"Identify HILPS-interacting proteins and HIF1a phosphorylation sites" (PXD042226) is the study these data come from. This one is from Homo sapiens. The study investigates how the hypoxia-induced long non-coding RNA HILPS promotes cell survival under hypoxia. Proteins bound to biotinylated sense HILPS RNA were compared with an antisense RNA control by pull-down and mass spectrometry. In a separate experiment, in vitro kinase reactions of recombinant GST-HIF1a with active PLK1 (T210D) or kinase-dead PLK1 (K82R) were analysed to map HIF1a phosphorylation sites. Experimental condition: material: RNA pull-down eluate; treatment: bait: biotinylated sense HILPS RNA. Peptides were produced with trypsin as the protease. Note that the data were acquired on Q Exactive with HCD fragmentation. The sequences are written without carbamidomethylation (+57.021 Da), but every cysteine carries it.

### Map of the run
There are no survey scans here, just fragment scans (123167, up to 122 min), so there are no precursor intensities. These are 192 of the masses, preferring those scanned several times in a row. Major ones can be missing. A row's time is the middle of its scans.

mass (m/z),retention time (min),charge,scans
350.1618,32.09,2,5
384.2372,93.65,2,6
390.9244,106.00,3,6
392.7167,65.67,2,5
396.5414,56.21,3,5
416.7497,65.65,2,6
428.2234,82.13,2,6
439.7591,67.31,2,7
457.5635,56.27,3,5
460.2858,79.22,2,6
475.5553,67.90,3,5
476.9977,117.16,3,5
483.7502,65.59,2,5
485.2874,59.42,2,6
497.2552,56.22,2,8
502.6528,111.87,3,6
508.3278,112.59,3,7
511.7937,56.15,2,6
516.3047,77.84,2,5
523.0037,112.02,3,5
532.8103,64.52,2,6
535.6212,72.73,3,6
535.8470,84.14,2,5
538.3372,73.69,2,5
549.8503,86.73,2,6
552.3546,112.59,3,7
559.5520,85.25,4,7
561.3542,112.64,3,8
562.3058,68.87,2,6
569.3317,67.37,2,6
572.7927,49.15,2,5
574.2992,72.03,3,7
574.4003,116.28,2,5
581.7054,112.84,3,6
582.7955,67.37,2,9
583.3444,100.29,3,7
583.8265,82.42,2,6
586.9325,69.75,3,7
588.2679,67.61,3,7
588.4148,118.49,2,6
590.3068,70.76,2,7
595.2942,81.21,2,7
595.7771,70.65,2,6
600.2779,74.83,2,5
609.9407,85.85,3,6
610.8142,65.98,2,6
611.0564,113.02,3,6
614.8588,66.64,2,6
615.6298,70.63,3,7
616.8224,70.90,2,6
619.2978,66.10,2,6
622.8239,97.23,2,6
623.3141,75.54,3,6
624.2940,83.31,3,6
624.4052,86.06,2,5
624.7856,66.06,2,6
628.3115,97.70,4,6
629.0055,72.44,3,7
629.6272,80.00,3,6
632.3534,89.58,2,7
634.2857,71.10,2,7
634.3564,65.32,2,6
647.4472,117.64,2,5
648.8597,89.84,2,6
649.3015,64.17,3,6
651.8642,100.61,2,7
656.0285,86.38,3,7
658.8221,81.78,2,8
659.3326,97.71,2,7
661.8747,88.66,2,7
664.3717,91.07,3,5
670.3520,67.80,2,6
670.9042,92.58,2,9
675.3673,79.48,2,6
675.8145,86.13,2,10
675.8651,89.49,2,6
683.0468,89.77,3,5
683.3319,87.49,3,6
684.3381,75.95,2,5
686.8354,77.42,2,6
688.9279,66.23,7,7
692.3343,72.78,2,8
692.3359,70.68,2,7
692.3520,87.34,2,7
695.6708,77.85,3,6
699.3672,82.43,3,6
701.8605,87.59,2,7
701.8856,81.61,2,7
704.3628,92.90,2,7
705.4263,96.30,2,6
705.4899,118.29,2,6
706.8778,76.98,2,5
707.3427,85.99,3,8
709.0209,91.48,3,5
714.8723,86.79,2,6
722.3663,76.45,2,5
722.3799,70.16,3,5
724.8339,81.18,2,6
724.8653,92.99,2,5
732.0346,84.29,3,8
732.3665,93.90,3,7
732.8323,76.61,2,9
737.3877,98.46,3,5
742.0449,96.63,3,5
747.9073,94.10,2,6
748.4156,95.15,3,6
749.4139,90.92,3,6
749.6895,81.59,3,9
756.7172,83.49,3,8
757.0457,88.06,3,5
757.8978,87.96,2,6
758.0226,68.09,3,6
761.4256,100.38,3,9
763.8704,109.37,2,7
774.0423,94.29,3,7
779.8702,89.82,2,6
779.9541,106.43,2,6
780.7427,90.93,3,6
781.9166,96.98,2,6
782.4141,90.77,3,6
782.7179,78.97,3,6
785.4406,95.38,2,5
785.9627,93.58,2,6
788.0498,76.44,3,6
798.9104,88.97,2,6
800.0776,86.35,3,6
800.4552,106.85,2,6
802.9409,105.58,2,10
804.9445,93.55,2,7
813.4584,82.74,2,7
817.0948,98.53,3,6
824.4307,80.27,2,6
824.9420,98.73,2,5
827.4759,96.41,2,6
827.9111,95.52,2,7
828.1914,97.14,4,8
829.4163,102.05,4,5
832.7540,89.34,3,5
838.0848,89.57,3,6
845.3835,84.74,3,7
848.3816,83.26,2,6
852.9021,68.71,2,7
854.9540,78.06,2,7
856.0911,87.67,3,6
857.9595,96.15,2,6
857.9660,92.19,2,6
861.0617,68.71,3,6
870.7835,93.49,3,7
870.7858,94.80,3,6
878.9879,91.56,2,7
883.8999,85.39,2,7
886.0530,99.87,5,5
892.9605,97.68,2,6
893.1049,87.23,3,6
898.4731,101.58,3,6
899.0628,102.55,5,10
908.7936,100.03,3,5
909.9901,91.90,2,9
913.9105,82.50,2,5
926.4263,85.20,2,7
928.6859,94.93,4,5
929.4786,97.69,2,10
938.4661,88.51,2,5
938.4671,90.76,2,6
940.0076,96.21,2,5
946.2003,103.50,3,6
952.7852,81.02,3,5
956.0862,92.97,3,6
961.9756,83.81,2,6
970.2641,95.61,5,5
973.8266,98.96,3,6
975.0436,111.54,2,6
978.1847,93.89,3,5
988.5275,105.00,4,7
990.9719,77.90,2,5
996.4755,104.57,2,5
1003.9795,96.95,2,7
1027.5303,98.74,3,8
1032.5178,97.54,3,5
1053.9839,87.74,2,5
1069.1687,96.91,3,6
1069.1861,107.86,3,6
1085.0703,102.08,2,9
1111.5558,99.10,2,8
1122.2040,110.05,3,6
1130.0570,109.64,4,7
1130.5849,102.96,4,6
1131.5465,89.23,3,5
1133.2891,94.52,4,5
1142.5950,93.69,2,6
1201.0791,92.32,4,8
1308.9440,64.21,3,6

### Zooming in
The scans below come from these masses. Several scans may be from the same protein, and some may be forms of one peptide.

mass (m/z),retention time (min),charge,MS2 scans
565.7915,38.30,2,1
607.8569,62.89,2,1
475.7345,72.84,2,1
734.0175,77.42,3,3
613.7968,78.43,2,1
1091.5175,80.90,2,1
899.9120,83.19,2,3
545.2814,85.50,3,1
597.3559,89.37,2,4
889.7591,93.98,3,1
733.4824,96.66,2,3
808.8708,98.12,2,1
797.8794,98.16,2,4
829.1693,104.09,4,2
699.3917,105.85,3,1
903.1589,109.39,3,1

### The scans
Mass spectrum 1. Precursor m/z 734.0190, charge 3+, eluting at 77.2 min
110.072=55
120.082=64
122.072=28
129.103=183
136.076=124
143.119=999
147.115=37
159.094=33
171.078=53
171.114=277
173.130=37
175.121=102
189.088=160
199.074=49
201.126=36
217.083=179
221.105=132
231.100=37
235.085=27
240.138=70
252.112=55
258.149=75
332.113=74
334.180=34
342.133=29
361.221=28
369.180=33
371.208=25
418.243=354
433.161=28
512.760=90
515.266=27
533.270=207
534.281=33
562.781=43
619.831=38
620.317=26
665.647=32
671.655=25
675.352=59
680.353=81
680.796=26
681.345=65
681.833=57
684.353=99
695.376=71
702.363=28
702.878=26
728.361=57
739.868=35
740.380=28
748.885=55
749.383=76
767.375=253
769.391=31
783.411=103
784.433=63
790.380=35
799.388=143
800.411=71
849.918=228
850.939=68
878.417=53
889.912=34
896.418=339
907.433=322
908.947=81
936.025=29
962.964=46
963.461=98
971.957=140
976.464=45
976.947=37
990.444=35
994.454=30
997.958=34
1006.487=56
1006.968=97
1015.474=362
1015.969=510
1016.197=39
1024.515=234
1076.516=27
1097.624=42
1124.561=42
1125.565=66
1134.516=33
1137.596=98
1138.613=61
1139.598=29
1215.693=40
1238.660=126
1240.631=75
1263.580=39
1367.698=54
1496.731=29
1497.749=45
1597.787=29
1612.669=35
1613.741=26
Call: GLSEDTTEETLKESFDGSVR (prob. 0.99)
Annotation:
175.121 y1
361.221 y3
418.243 y4
533.270 y5
680.353 y6
767.375 y7
896.418 y8
1024.515 y9
512.760 y9 2+
1137.596 y10
1238.660 y11
619.831 y11 2+
1367.698 y12
684.353 y12 2+
1496.731 y13
1597.787 y14
799.388 y14 2+
849.918 y15 2+
907.433 y16 2+
971.957 y17 2+
1015.474 y18 2+
171.114 b2
258.149 b3
515.266 y5-H2O
878.417 y8-H2O
1006.487 y9-H2O
675.352 y12-H2O 2+
739.868 y13-H2O 2+
790.380 y14-H2O 2+
962.964 y17-H2O 2+
1006.968 y18-NH3 2+
240.138 b3-H2O
369.180 b4-H2O
143.119 a2
173.130 LS-CO internal
189.088 SE-CO internal
199.074 SE-H2O internal
201.126 LS internal
217.083 SE internal
231.100 TE internal
332.113 SED internal
433.161 SEDT internal
120.082 Imm-F
963.461 y17-H2O 2+ isotope
1015.969 y18 2+ isotope

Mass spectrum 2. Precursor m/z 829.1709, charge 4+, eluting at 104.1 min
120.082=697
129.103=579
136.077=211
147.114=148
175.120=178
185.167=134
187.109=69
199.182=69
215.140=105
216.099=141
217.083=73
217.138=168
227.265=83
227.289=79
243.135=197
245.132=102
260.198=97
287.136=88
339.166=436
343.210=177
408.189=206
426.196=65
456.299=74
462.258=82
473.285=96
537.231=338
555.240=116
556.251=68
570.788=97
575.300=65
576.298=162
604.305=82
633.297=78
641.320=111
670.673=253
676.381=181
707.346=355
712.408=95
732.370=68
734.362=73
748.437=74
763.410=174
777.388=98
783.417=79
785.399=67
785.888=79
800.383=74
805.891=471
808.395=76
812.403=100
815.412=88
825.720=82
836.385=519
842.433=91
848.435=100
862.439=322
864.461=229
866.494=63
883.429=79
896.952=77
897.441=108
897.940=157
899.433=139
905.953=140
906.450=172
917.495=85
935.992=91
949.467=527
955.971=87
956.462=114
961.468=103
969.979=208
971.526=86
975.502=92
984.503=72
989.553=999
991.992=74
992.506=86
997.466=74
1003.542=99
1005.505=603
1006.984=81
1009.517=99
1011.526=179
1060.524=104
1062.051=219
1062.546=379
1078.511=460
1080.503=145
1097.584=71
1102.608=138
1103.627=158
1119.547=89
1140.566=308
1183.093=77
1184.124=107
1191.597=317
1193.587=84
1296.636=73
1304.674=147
Call: IVKPN[Ammonia-loss]GEKPDEFESGISQALLELEMNSDLK (prob. 0.60) or something unlisted (prob. 0.40)
Annotation:
147.114 y1
260.198 y2
462.258 y4
576.298 y5
707.346 y6
836.385 y7
949.467 y8
1078.511 y9
1191.597 y10
1304.674 y11
1062.546 y19 2+
777.388 b14 2+
805.891 b15 2+
862.439 b16 2+
575.300 b16 3+
905.953 b17 2+
604.305 b17 3+
969.979 b18 2+
1005.505 b19 2+
670.673 b19 3+
1062.051 b20 2+
1183.093 b22 2+
129.103 y1-H2O
1060.524 y9-H2O
896.952 b17-H2O 2+
897.441 b17-NH3 2+
961.468 b18-NH3 2+
185.167 a2
215.140 LE-CO internal
216.099 SQ internal
217.083 ES internal
243.135 LE internal
287.136 SQA internal
120.082 Imm-F
897.940 b17-NH3 2+ isotope
906.450 b17 2+ isotope

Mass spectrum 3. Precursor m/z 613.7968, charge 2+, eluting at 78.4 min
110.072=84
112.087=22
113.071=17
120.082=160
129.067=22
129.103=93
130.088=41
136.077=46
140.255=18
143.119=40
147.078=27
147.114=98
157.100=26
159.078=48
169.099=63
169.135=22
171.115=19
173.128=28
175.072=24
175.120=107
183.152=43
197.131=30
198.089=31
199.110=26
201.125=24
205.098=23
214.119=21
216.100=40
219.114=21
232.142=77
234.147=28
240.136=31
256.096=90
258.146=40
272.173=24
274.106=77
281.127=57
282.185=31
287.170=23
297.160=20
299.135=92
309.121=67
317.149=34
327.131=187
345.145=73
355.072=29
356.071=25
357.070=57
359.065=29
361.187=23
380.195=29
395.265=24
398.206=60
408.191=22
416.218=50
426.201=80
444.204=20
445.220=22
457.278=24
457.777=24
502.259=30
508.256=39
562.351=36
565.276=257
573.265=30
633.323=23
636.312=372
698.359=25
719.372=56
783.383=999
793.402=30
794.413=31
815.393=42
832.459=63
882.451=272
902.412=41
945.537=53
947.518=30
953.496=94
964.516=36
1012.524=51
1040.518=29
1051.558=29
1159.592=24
Call: EGSAVFAGFEGR (prob. 0.99)
Annotation:
175.120 y1
232.142 y2
361.187 y3
508.256 y4
565.276 y5
636.312 y6
783.383 y7
882.451 y8
953.496 y9
1040.518 y10
274.106 b3
345.145 b4
444.204 b5
256.096 b3-H2O
327.131 b4-H2O
426.201 b5-H2O
573.265 b6-H2O
159.078 a2
317.149 a4
416.218 a5
129.067 AG internal
143.119 AV-CO internal
171.115 AV internal
198.089 GSA-H2O internal
205.098 GF internal
216.100 GSA internal
219.114 FA internal
240.136 SAV-H2O internal
258.146 SAV internal
112.087 Imm-R-NH3
120.082 Imm-F

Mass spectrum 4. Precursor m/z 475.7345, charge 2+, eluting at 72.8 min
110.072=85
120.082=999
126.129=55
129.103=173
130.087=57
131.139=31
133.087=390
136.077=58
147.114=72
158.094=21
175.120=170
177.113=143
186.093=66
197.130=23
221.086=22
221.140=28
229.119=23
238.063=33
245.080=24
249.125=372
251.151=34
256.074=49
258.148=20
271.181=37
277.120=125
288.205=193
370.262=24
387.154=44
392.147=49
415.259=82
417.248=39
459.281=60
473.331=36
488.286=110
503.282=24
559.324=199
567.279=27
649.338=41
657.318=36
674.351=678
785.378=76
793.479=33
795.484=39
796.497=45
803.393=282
Call: FEDAAEIR (prob. 0.99)
Annotation:
175.120 y1
288.205 y2
417.248 y3
488.286 y4
559.324 y5
674.351 y6
803.393 y7
277.120 b2
392.147 b3
158.094 y1-NH3
271.181 y2-NH3
657.318 y6-NH3
785.378 y7-H2O
249.125 a2
245.080 ED internal
387.154 EDAA internal
120.082 Imm-F

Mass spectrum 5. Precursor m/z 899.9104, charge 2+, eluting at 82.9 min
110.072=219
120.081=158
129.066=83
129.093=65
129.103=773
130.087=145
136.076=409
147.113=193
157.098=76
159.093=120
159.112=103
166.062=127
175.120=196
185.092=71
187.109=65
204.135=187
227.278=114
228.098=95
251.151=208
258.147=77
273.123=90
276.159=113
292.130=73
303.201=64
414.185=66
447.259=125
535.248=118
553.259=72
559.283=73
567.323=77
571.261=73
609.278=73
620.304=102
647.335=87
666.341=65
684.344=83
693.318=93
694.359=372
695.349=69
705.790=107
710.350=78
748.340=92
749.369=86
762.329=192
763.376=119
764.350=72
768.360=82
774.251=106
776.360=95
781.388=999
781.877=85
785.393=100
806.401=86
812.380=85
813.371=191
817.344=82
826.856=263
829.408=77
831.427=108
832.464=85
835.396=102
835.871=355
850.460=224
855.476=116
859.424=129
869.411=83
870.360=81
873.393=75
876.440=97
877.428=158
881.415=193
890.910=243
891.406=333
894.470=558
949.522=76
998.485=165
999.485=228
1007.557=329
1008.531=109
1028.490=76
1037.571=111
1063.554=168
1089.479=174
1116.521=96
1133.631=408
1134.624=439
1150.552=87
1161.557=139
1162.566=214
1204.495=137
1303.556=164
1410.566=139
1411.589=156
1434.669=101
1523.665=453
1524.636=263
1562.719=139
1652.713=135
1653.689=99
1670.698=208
Call: KFGYVDFESAEDLEK + a sodium ion in place of a proton (+21.982 Da) (site open) (prob. 0.90)
Annotation:
147.113 y1
276.159 y2
813.371 y7
1089.479 y9
1204.495 y10
1303.556 y11
1670.698 y14
835.871 y14 2+
710.350 b6
1410.566 b12
705.790 b12 2+
1523.665 b13
762.329 b13 2+
1652.713 b14
826.856 b14 2+
129.103 y1-H2O
130.087 y1-NH3
258.147 y2-H2O
1653.689 y14-NH3
693.318 b6-NH3
890.910 precursor-H2O 2+
891.406 precursor-NH3 2+
120.081 Imm-F
136.076 Imm-Y

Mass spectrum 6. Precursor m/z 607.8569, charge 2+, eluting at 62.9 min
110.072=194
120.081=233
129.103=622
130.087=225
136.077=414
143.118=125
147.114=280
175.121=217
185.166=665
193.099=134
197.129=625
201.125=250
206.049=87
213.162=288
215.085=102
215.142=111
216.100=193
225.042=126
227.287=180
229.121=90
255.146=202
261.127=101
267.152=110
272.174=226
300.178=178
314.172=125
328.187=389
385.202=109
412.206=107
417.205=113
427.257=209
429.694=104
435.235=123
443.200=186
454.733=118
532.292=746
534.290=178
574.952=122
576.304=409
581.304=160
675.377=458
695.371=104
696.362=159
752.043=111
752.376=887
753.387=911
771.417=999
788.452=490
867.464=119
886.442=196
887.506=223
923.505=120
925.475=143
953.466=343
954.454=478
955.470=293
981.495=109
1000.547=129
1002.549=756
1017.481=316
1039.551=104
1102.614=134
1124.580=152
Call: IVDVIVGKDEK (prob. 0.99)
Annotation:
147.114 y1
576.304 y5
675.377 y6
788.452 y7
887.506 y8
1002.549 y9
213.162 b2
328.187 b3
427.257 b4
129.103 y1-H2O
130.087 y1-NH3
771.417 y7-NH3
185.166 a2
314.172 VDV internal

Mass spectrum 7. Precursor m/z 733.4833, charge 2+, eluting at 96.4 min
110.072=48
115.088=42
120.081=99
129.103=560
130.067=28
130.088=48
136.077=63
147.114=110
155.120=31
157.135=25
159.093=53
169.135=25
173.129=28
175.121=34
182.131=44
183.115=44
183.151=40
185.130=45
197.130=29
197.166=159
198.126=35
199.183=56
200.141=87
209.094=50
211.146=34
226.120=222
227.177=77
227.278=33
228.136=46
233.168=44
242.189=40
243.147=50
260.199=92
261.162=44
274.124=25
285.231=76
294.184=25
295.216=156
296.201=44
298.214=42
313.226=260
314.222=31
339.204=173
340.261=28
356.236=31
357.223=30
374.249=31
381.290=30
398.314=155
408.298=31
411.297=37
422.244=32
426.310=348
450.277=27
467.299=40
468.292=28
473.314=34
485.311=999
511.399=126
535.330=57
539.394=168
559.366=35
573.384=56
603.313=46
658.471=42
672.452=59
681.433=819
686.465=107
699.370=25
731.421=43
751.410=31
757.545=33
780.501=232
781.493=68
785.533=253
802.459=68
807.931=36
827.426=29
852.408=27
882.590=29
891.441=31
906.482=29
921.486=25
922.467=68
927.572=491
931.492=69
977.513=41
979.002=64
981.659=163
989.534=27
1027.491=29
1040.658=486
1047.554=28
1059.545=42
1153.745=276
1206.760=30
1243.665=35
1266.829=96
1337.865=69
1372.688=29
Call: KAIIIFVPVPQLK (prob. 0.99)
Annotation:
147.114 y1
260.199 y2
485.311 y4
681.433 y6
780.501 y7
927.572 y8
1040.658 y9
1153.745 y10
1266.829 y11
1337.865 y12
200.141 b2
313.226 b3
426.310 b4
539.394 b5
686.465 b6
785.533 b7
882.590 b8
981.659 b9
1206.760 b11
129.103 y1-H2O
130.088 y1-NH3
242.189 y2-H2O
467.299 y4-H2O
182.131 b2-H2O
183.115 b2-NH3
295.216 b3-H2O
296.201 b3-NH3
408.298 b4-H2O
285.231 a3
398.314 a4
511.399 a5
658.471 a6
157.135 AI-CO internal
169.135 VP-CO internal
185.130 AI internal
197.130 VP internal
198.126 PQ-CO internal
199.183 II-CO internal
226.120 PQ internal
227.177 II internal
233.168 IF-CO internal
261.162 IF internal
294.184 PVP internal
298.214 AII internal
339.204 PQL internal
340.261 III internal
374.249 IIF internal
411.297 AIII internal
422.244 PVPQ internal
473.314 IIFV internal
535.330 PVPQL internal
120.081 Imm-F

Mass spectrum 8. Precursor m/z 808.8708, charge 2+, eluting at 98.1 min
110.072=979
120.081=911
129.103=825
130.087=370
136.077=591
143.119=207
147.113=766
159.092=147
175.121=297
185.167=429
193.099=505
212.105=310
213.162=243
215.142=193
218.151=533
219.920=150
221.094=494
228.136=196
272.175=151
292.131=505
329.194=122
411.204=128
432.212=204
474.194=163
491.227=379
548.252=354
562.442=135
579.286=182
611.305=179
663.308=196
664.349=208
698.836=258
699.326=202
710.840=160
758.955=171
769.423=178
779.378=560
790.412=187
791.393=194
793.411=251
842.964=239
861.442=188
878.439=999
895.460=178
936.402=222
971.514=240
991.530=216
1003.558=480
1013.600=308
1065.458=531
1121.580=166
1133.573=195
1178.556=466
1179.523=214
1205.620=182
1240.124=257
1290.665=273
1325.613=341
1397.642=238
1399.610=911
Call: GYAFIEFASFEDAK, carrying a sodium ion in place of a proton (+21.982 Da) at an undetermined site (prob. 0.90)
Annotation:
147.113 y1
218.151 y2
936.402 y8
1065.458 y9
1178.556 y10
1325.613 y11
663.308 y11 2+
698.836 y12 2+
221.094 b2
292.131 b3
1399.610 b12
129.103 y1-H2O
130.087 y1-NH3
193.099 a2
120.081 Imm-F
136.077 Imm-Y

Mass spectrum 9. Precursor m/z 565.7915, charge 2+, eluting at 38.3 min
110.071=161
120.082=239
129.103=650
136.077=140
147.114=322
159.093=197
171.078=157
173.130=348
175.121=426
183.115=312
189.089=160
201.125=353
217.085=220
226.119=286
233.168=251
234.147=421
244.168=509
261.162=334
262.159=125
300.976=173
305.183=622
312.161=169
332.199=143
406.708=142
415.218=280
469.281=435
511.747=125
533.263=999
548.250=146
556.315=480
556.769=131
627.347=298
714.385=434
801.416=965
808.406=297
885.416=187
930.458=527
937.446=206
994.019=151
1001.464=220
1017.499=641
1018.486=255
Call: LSESSASPQPK (prob. 0.99)
Annotation:
147.114 y1
244.168 y2
469.281 y4
556.315 y5
627.347 y6
714.385 y7
801.416 y8
930.458 y9
1017.499 y10
201.125 b2
129.103 y1-H2O
183.115 b2-H2O
312.161 b3-H2O
173.130 a2
189.089 SE-CO internal
217.085 SE internal
226.119 PQ internal

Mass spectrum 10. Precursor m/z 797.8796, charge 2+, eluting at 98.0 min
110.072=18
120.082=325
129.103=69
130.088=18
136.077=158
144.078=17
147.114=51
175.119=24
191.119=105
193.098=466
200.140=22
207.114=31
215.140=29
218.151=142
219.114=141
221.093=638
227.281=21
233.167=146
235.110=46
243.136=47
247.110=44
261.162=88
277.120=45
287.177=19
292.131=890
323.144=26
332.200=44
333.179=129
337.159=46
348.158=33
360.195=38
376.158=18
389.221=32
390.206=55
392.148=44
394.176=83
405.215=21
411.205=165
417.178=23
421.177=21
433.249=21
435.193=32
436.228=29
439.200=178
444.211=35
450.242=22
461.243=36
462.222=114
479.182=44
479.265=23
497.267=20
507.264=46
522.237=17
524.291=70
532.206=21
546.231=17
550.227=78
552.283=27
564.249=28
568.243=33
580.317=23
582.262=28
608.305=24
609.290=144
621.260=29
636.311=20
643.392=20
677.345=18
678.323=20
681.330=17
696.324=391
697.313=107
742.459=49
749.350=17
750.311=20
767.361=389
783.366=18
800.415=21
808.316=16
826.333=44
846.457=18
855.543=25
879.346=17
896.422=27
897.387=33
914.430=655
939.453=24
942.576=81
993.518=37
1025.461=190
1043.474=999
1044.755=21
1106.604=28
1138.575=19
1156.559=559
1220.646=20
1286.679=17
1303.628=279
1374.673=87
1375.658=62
Compared with scan 8, this peptide measures about 21.98 Da lighter. The peaks in common include scan 8's b2, b3, y1 and y2. Moved by the same mass: scan 8's y8 to 914.430, y9 to 1043.474, y10 to 1156.559, y11 to 1303.628.
Call: GYAFIEFASFEDAK (prob. 0.99)
Annotation:
147.114 y1
218.151 y2
333.179 y3
462.222 y4
609.290 y5
696.324 y6
767.361 y7
914.430 y8
1043.474 y9
522.237 y9 2+
1156.559 y10
1303.628 y11
1374.673 y12
221.093 b2
292.131 b3
439.200 b4
552.283 b5
681.330 b6
129.103 y1-H2O
130.088 y1-NH3
200.140 y2-H2O
444.211 y4-H2O
749.350 y7-H2O
896.422 y8-H2O
1025.461 y9-H2O
193.098 a2
411.205 a4
524.291 a5
191.119 AF-CO internal
207.114 YA-CO internal
215.140 IE-CO internal
219.114 AF internal
233.167 FI-CO internal
235.110 YA internal
243.136 IE internal
261.162 FI internal
277.120 EF internal
332.200 AFI internal
348.158 EFA internal
390.206 FIE internal
392.148 FED internal
435.193 EFAS internal
461.243 AFIE internal
479.182 SFED internal
120.082 Imm-F
136.077 Imm-Y

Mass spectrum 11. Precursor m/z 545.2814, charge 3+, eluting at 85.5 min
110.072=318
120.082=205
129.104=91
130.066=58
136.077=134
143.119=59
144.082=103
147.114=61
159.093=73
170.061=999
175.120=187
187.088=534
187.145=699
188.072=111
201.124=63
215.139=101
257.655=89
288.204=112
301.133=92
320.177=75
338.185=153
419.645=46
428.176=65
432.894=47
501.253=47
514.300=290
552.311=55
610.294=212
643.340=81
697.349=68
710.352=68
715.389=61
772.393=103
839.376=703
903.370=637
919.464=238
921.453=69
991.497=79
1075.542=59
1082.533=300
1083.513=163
Call: TLSLHYFEEPELR (prob. 0.99)
Annotation:
175.120 y1
288.204 y2
514.300 y4
257.655 y4 2+
643.340 y5
772.393 y6
919.464 y7
1082.533 y8
610.294 y9 2+
710.352 y11 2+
215.139 b2
552.311 b5
715.389 b6
991.497 b8
187.145 a2
201.124 LS internal
301.133 HY internal
320.177 SLH-H2O internal
338.185 SLH internal
501.253 SLHY internal
110.072 Imm-H
120.082 Imm-F
136.077 Imm-Y

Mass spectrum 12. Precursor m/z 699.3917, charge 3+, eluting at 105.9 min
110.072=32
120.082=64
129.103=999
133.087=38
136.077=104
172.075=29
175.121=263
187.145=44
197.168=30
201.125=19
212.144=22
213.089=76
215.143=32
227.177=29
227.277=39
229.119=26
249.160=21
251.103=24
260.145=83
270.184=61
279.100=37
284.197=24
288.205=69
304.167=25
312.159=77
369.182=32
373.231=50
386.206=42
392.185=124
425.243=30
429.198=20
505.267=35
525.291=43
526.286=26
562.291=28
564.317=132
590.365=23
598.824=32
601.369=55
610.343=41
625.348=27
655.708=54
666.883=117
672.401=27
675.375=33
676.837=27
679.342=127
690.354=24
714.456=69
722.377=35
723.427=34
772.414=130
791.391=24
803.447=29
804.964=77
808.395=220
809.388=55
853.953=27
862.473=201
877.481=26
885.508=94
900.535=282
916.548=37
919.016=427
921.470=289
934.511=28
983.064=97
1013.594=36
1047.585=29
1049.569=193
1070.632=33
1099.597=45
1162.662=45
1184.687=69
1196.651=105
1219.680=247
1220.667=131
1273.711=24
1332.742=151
Call: MKLDYILGLKIEDFLER (prob. 0.99)
Annotation:
175.121 y1
304.167 y2
564.317 y4
679.342 y5
808.395 y6
921.470 y7
1049.569 y8
525.291 y8 2+
1162.662 y9
1219.680 y10
610.343 y10 2+
1332.742 y11
666.883 y11 2+
723.427 y12 2+
804.964 y13 2+
862.473 y14 2+
919.016 y15 2+
983.064 y16 2+
655.708 y16 3+
260.145 b2
373.231 b3
877.481 b7
934.511 b8
1047.585 b9
853.953 y14-NH3 2+
201.125 LD-CO internal
227.177 IL internal
229.119 LD internal
251.103 DY-CO internal
279.100 DY internal
284.197 ILG internal
392.185 LDY internal
505.267 LDYI internal
120.082 Imm-F
136.077 Imm-Y
Apparently also in the isolation window: LTNGIWILAELR (2+), giving y2 288.205, b4 386.206, y5 601.369, y6 714.456, y7 900.535, y10 1184.687

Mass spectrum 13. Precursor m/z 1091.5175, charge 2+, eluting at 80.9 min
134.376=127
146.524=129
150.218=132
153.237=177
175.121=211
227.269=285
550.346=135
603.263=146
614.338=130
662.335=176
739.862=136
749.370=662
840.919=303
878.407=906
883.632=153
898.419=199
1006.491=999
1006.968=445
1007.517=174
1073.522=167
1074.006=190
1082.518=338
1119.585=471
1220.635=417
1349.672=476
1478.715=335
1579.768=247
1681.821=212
Compared with scan 1, this peptide measures about 18.01 Da lighter. Recurring here: that scan's y1. Shifted by that mass: that scan's y6 to 662.335, y7 to 749.370, y8 to 878.407, y9 to 1006.491, y10 to 1119.585.
Call: GLSEDTTEETLKESFD[Dehydrated]GSVR (prob. 0.60) or GLSEDTTEETLKESFDGS[Dehydrated]VR (prob. 0.20) or GLSEDTTEETLKES[Dehydrated]FDGSVR (prob. 0.05) or something unlisted (prob. 0.15)
Annotation, assuming the first:
175.121 y1
662.335 y6
749.370 y7
878.407 y8
1006.491 y9
1119.585 y10
1220.635 y11
1349.672 y12
1478.715 y13
739.862 y13 2+
1579.768 y14
840.919 y15 2+
898.419 y16 2+
603.263 b6
1082.518 precursor-H2O 2+

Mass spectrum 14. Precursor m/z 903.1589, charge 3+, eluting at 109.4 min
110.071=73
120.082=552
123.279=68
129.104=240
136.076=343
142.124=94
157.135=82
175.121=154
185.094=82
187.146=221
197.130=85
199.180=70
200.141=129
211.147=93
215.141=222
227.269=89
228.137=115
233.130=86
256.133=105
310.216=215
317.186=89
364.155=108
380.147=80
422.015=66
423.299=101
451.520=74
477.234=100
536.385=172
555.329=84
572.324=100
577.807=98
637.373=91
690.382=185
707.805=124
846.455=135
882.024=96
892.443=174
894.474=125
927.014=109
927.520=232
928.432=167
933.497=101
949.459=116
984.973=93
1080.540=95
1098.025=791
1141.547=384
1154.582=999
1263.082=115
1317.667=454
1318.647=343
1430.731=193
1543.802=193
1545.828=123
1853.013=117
Call: ITFDYTLPLVLLYPYEQAQYKK picked at isotope +1 (prob. 0.90)
Annotation:
637.373 y5
894.474 y7
1154.582 y9
1317.667 y10
1430.731 y11
1543.802 y12
1853.013 y15
927.014 y15 2+
215.141 b2
477.234 b4
129.104 y1-H2O
197.130 b2-H2O
187.146 a2
380.147 DYT internal
423.299 LPLV internal
536.385 PLVLL internal
120.082 Imm-F
136.076 Imm-Y
927.520 y15 2+ isotope

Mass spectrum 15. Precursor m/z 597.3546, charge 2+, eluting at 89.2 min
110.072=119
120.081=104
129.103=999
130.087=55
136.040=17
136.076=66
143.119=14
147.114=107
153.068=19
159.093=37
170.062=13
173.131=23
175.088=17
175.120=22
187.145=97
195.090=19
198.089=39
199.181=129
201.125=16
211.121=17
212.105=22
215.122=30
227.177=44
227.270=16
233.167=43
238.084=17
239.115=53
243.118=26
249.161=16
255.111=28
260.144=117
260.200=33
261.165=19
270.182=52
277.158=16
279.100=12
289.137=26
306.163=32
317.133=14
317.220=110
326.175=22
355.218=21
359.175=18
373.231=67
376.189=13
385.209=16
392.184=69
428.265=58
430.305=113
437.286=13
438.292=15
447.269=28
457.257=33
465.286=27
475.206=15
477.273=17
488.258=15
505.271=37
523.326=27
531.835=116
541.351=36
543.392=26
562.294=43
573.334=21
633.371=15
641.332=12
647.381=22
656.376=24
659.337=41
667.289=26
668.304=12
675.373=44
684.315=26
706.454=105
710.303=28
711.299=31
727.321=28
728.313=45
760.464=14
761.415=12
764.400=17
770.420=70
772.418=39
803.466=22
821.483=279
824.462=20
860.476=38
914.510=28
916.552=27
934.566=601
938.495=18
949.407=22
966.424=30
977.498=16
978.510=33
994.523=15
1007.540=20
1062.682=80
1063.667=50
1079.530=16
Against scan 12, this peptide measures about 902.46 Da lighter. The peaks in common include scan 12's b2 and b3. Shifted by that mass, divided by the ion's charge: that scan's y8 to 147.114 (y1 here), y9 to 260.200 (y2 here), y10 to 317.220 (y3 here), y16 2+ to 531.835 (y9 2+ here).
Call: MKLDYILGLK (prob. 0.99)
Annotation:
147.114 y1
260.200 y2
317.220 y3
430.305 y4
543.392 y5
706.454 y6
821.483 y7
934.566 y8
531.835 y9 2+
260.144 b2
373.231 b3
488.258 b4
764.400 b6
129.103 y1-H2O
130.087 y1-NH3
803.466 y7-H2O
916.552 y8-H2O
523.326 y9-NH3 2+
243.118 b2-NH3
355.218 b3-H2O
392.184 LDY internal
505.271 LDYI internal
136.076 Imm-Y

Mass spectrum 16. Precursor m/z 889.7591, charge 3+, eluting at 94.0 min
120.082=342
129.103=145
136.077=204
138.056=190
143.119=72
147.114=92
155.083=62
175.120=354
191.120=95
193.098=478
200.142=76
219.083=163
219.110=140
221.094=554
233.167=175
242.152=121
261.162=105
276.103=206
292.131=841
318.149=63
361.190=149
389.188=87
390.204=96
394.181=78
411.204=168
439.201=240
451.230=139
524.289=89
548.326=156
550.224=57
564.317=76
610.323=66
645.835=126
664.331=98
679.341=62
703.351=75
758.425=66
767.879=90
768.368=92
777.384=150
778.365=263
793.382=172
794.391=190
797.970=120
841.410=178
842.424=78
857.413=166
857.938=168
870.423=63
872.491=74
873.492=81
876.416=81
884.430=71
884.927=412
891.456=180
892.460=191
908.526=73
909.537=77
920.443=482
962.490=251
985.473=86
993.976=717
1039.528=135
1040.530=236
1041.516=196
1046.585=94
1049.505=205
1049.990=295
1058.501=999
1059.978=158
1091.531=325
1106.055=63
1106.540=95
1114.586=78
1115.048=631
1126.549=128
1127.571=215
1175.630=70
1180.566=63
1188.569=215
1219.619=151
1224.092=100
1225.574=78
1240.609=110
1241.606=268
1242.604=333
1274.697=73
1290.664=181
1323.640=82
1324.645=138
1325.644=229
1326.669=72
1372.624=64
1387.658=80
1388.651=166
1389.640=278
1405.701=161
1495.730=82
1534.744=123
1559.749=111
Against scan 10, this peptide measures about 1072.51 Da heavier. Recurring here: scan 10's b2, b3 and b4. Shifted by that mass, divided by the ion's charge: scan 10's y1 to 1219.619 (y10 here), y2 to 1290.664 (y11 here), y3 to 1405.701 (y12 here), y4 to 1534.744 (y13 here), y9 2+ to 1058.501 (y18 2+ here).
Call: GYAFIEFASFEDAKEALNSCNKR (prob. 0.99)
Annotation:
175.120 y1
664.331 y5
778.365 y6
891.456 y7
962.490 y8
1091.531 y9
1219.619 y10
610.323 y10 2+
1290.664 y11
645.835 y11 2+
1405.701 y12
703.351 y12 2+
1534.744 y13
767.879 y13 2+
841.410 y14 2+
884.927 y15 2+
920.443 y16 2+
993.976 y17 2+
1058.501 y18 2+
1115.048 y19 2+
1188.569 y20 2+
1224.092 y21 2+
221.094 b2
292.131 b3
439.201 b4
1388.651 y12-NH3
876.416 y15-NH3 2+
985.473 y17-NH3 2+
1049.505 y18-H2O 2+
1049.990 y18-NH3 2+
1106.055 y19-H2O 2+
1106.540 y19-NH3 2+
193.098 a2
411.204 a4
200.142 AK internal
233.167 FI-CO internal
261.162 FI internal
390.204 FIE internal
120.082 Imm-F
136.077 Imm-Y
892.460 y7 isotope

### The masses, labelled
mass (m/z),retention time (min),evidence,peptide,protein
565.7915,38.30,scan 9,LSESSASPQPK,MSL3
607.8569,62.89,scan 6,IVDVIVGKDEK,MSL3
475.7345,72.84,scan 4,FEDAAEIR,NCL
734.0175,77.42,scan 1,GLSEDTTEETLKESFDGSVR,NCL
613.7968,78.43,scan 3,EGSAVFAGFEGR,MSL3
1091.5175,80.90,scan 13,GLSEDTTEETLKESFD[Dehydrated]GSVR (site uncertain),NCL
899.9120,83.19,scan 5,"KFGYVDFESAEDLEK, carrying a sodium ion in place of a proton (+21.982 Da) at an undetermined site",NCL
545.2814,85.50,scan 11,TLSLHYFEEPELR,CPSF1
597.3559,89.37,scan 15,MKLDYILGLK,RPS9
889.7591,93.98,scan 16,GYAFIEFASFEDAKEALNSCNKR,NCL
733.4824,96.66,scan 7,KAIIIFVPVPQLK,RPS7
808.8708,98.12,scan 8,"GYAFIEFASFEDAK plus a sodium ion in place of a proton (+21.982 Da), site not determined",NCL
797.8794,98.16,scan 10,GYAFIEFASFEDAK,NCL
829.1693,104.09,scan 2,IVKPN[Ammonia-loss]GEKPDEFESGISQALLELEMNSDLK (uncertain),"RPS7, if the peptide is right"
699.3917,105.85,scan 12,MKLDYILGLKIEDFLER,RPS9
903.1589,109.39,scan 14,ITFDYTLPLVLLYPYEQAQYKK picked at isotope +1,MSL3 (or a close relative)

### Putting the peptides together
- Scans 1, 4, 5, 8, 10, 13 and 16: 5 peptides of Nucleolin (NCL, P19338). These scans cover residues 348-362, 413-420, 524-546 and 578-597 of its 710 residues.
- Scans 3, 6, 9 and 14: 4 peptides of MSL complex subunit 3 (MSL3, Q8N5Y2). These scans cover residues 35-45, 263-284, 361-371 and 409-420 of its 521 residues. 1 of the peptides could also come from a close relative.
- Scans 12 and 15: 2 peptides of Small ribosomal subunit protein uS4 (RPS9, P46781). These scans cover residues 92-108 of its 194 residues.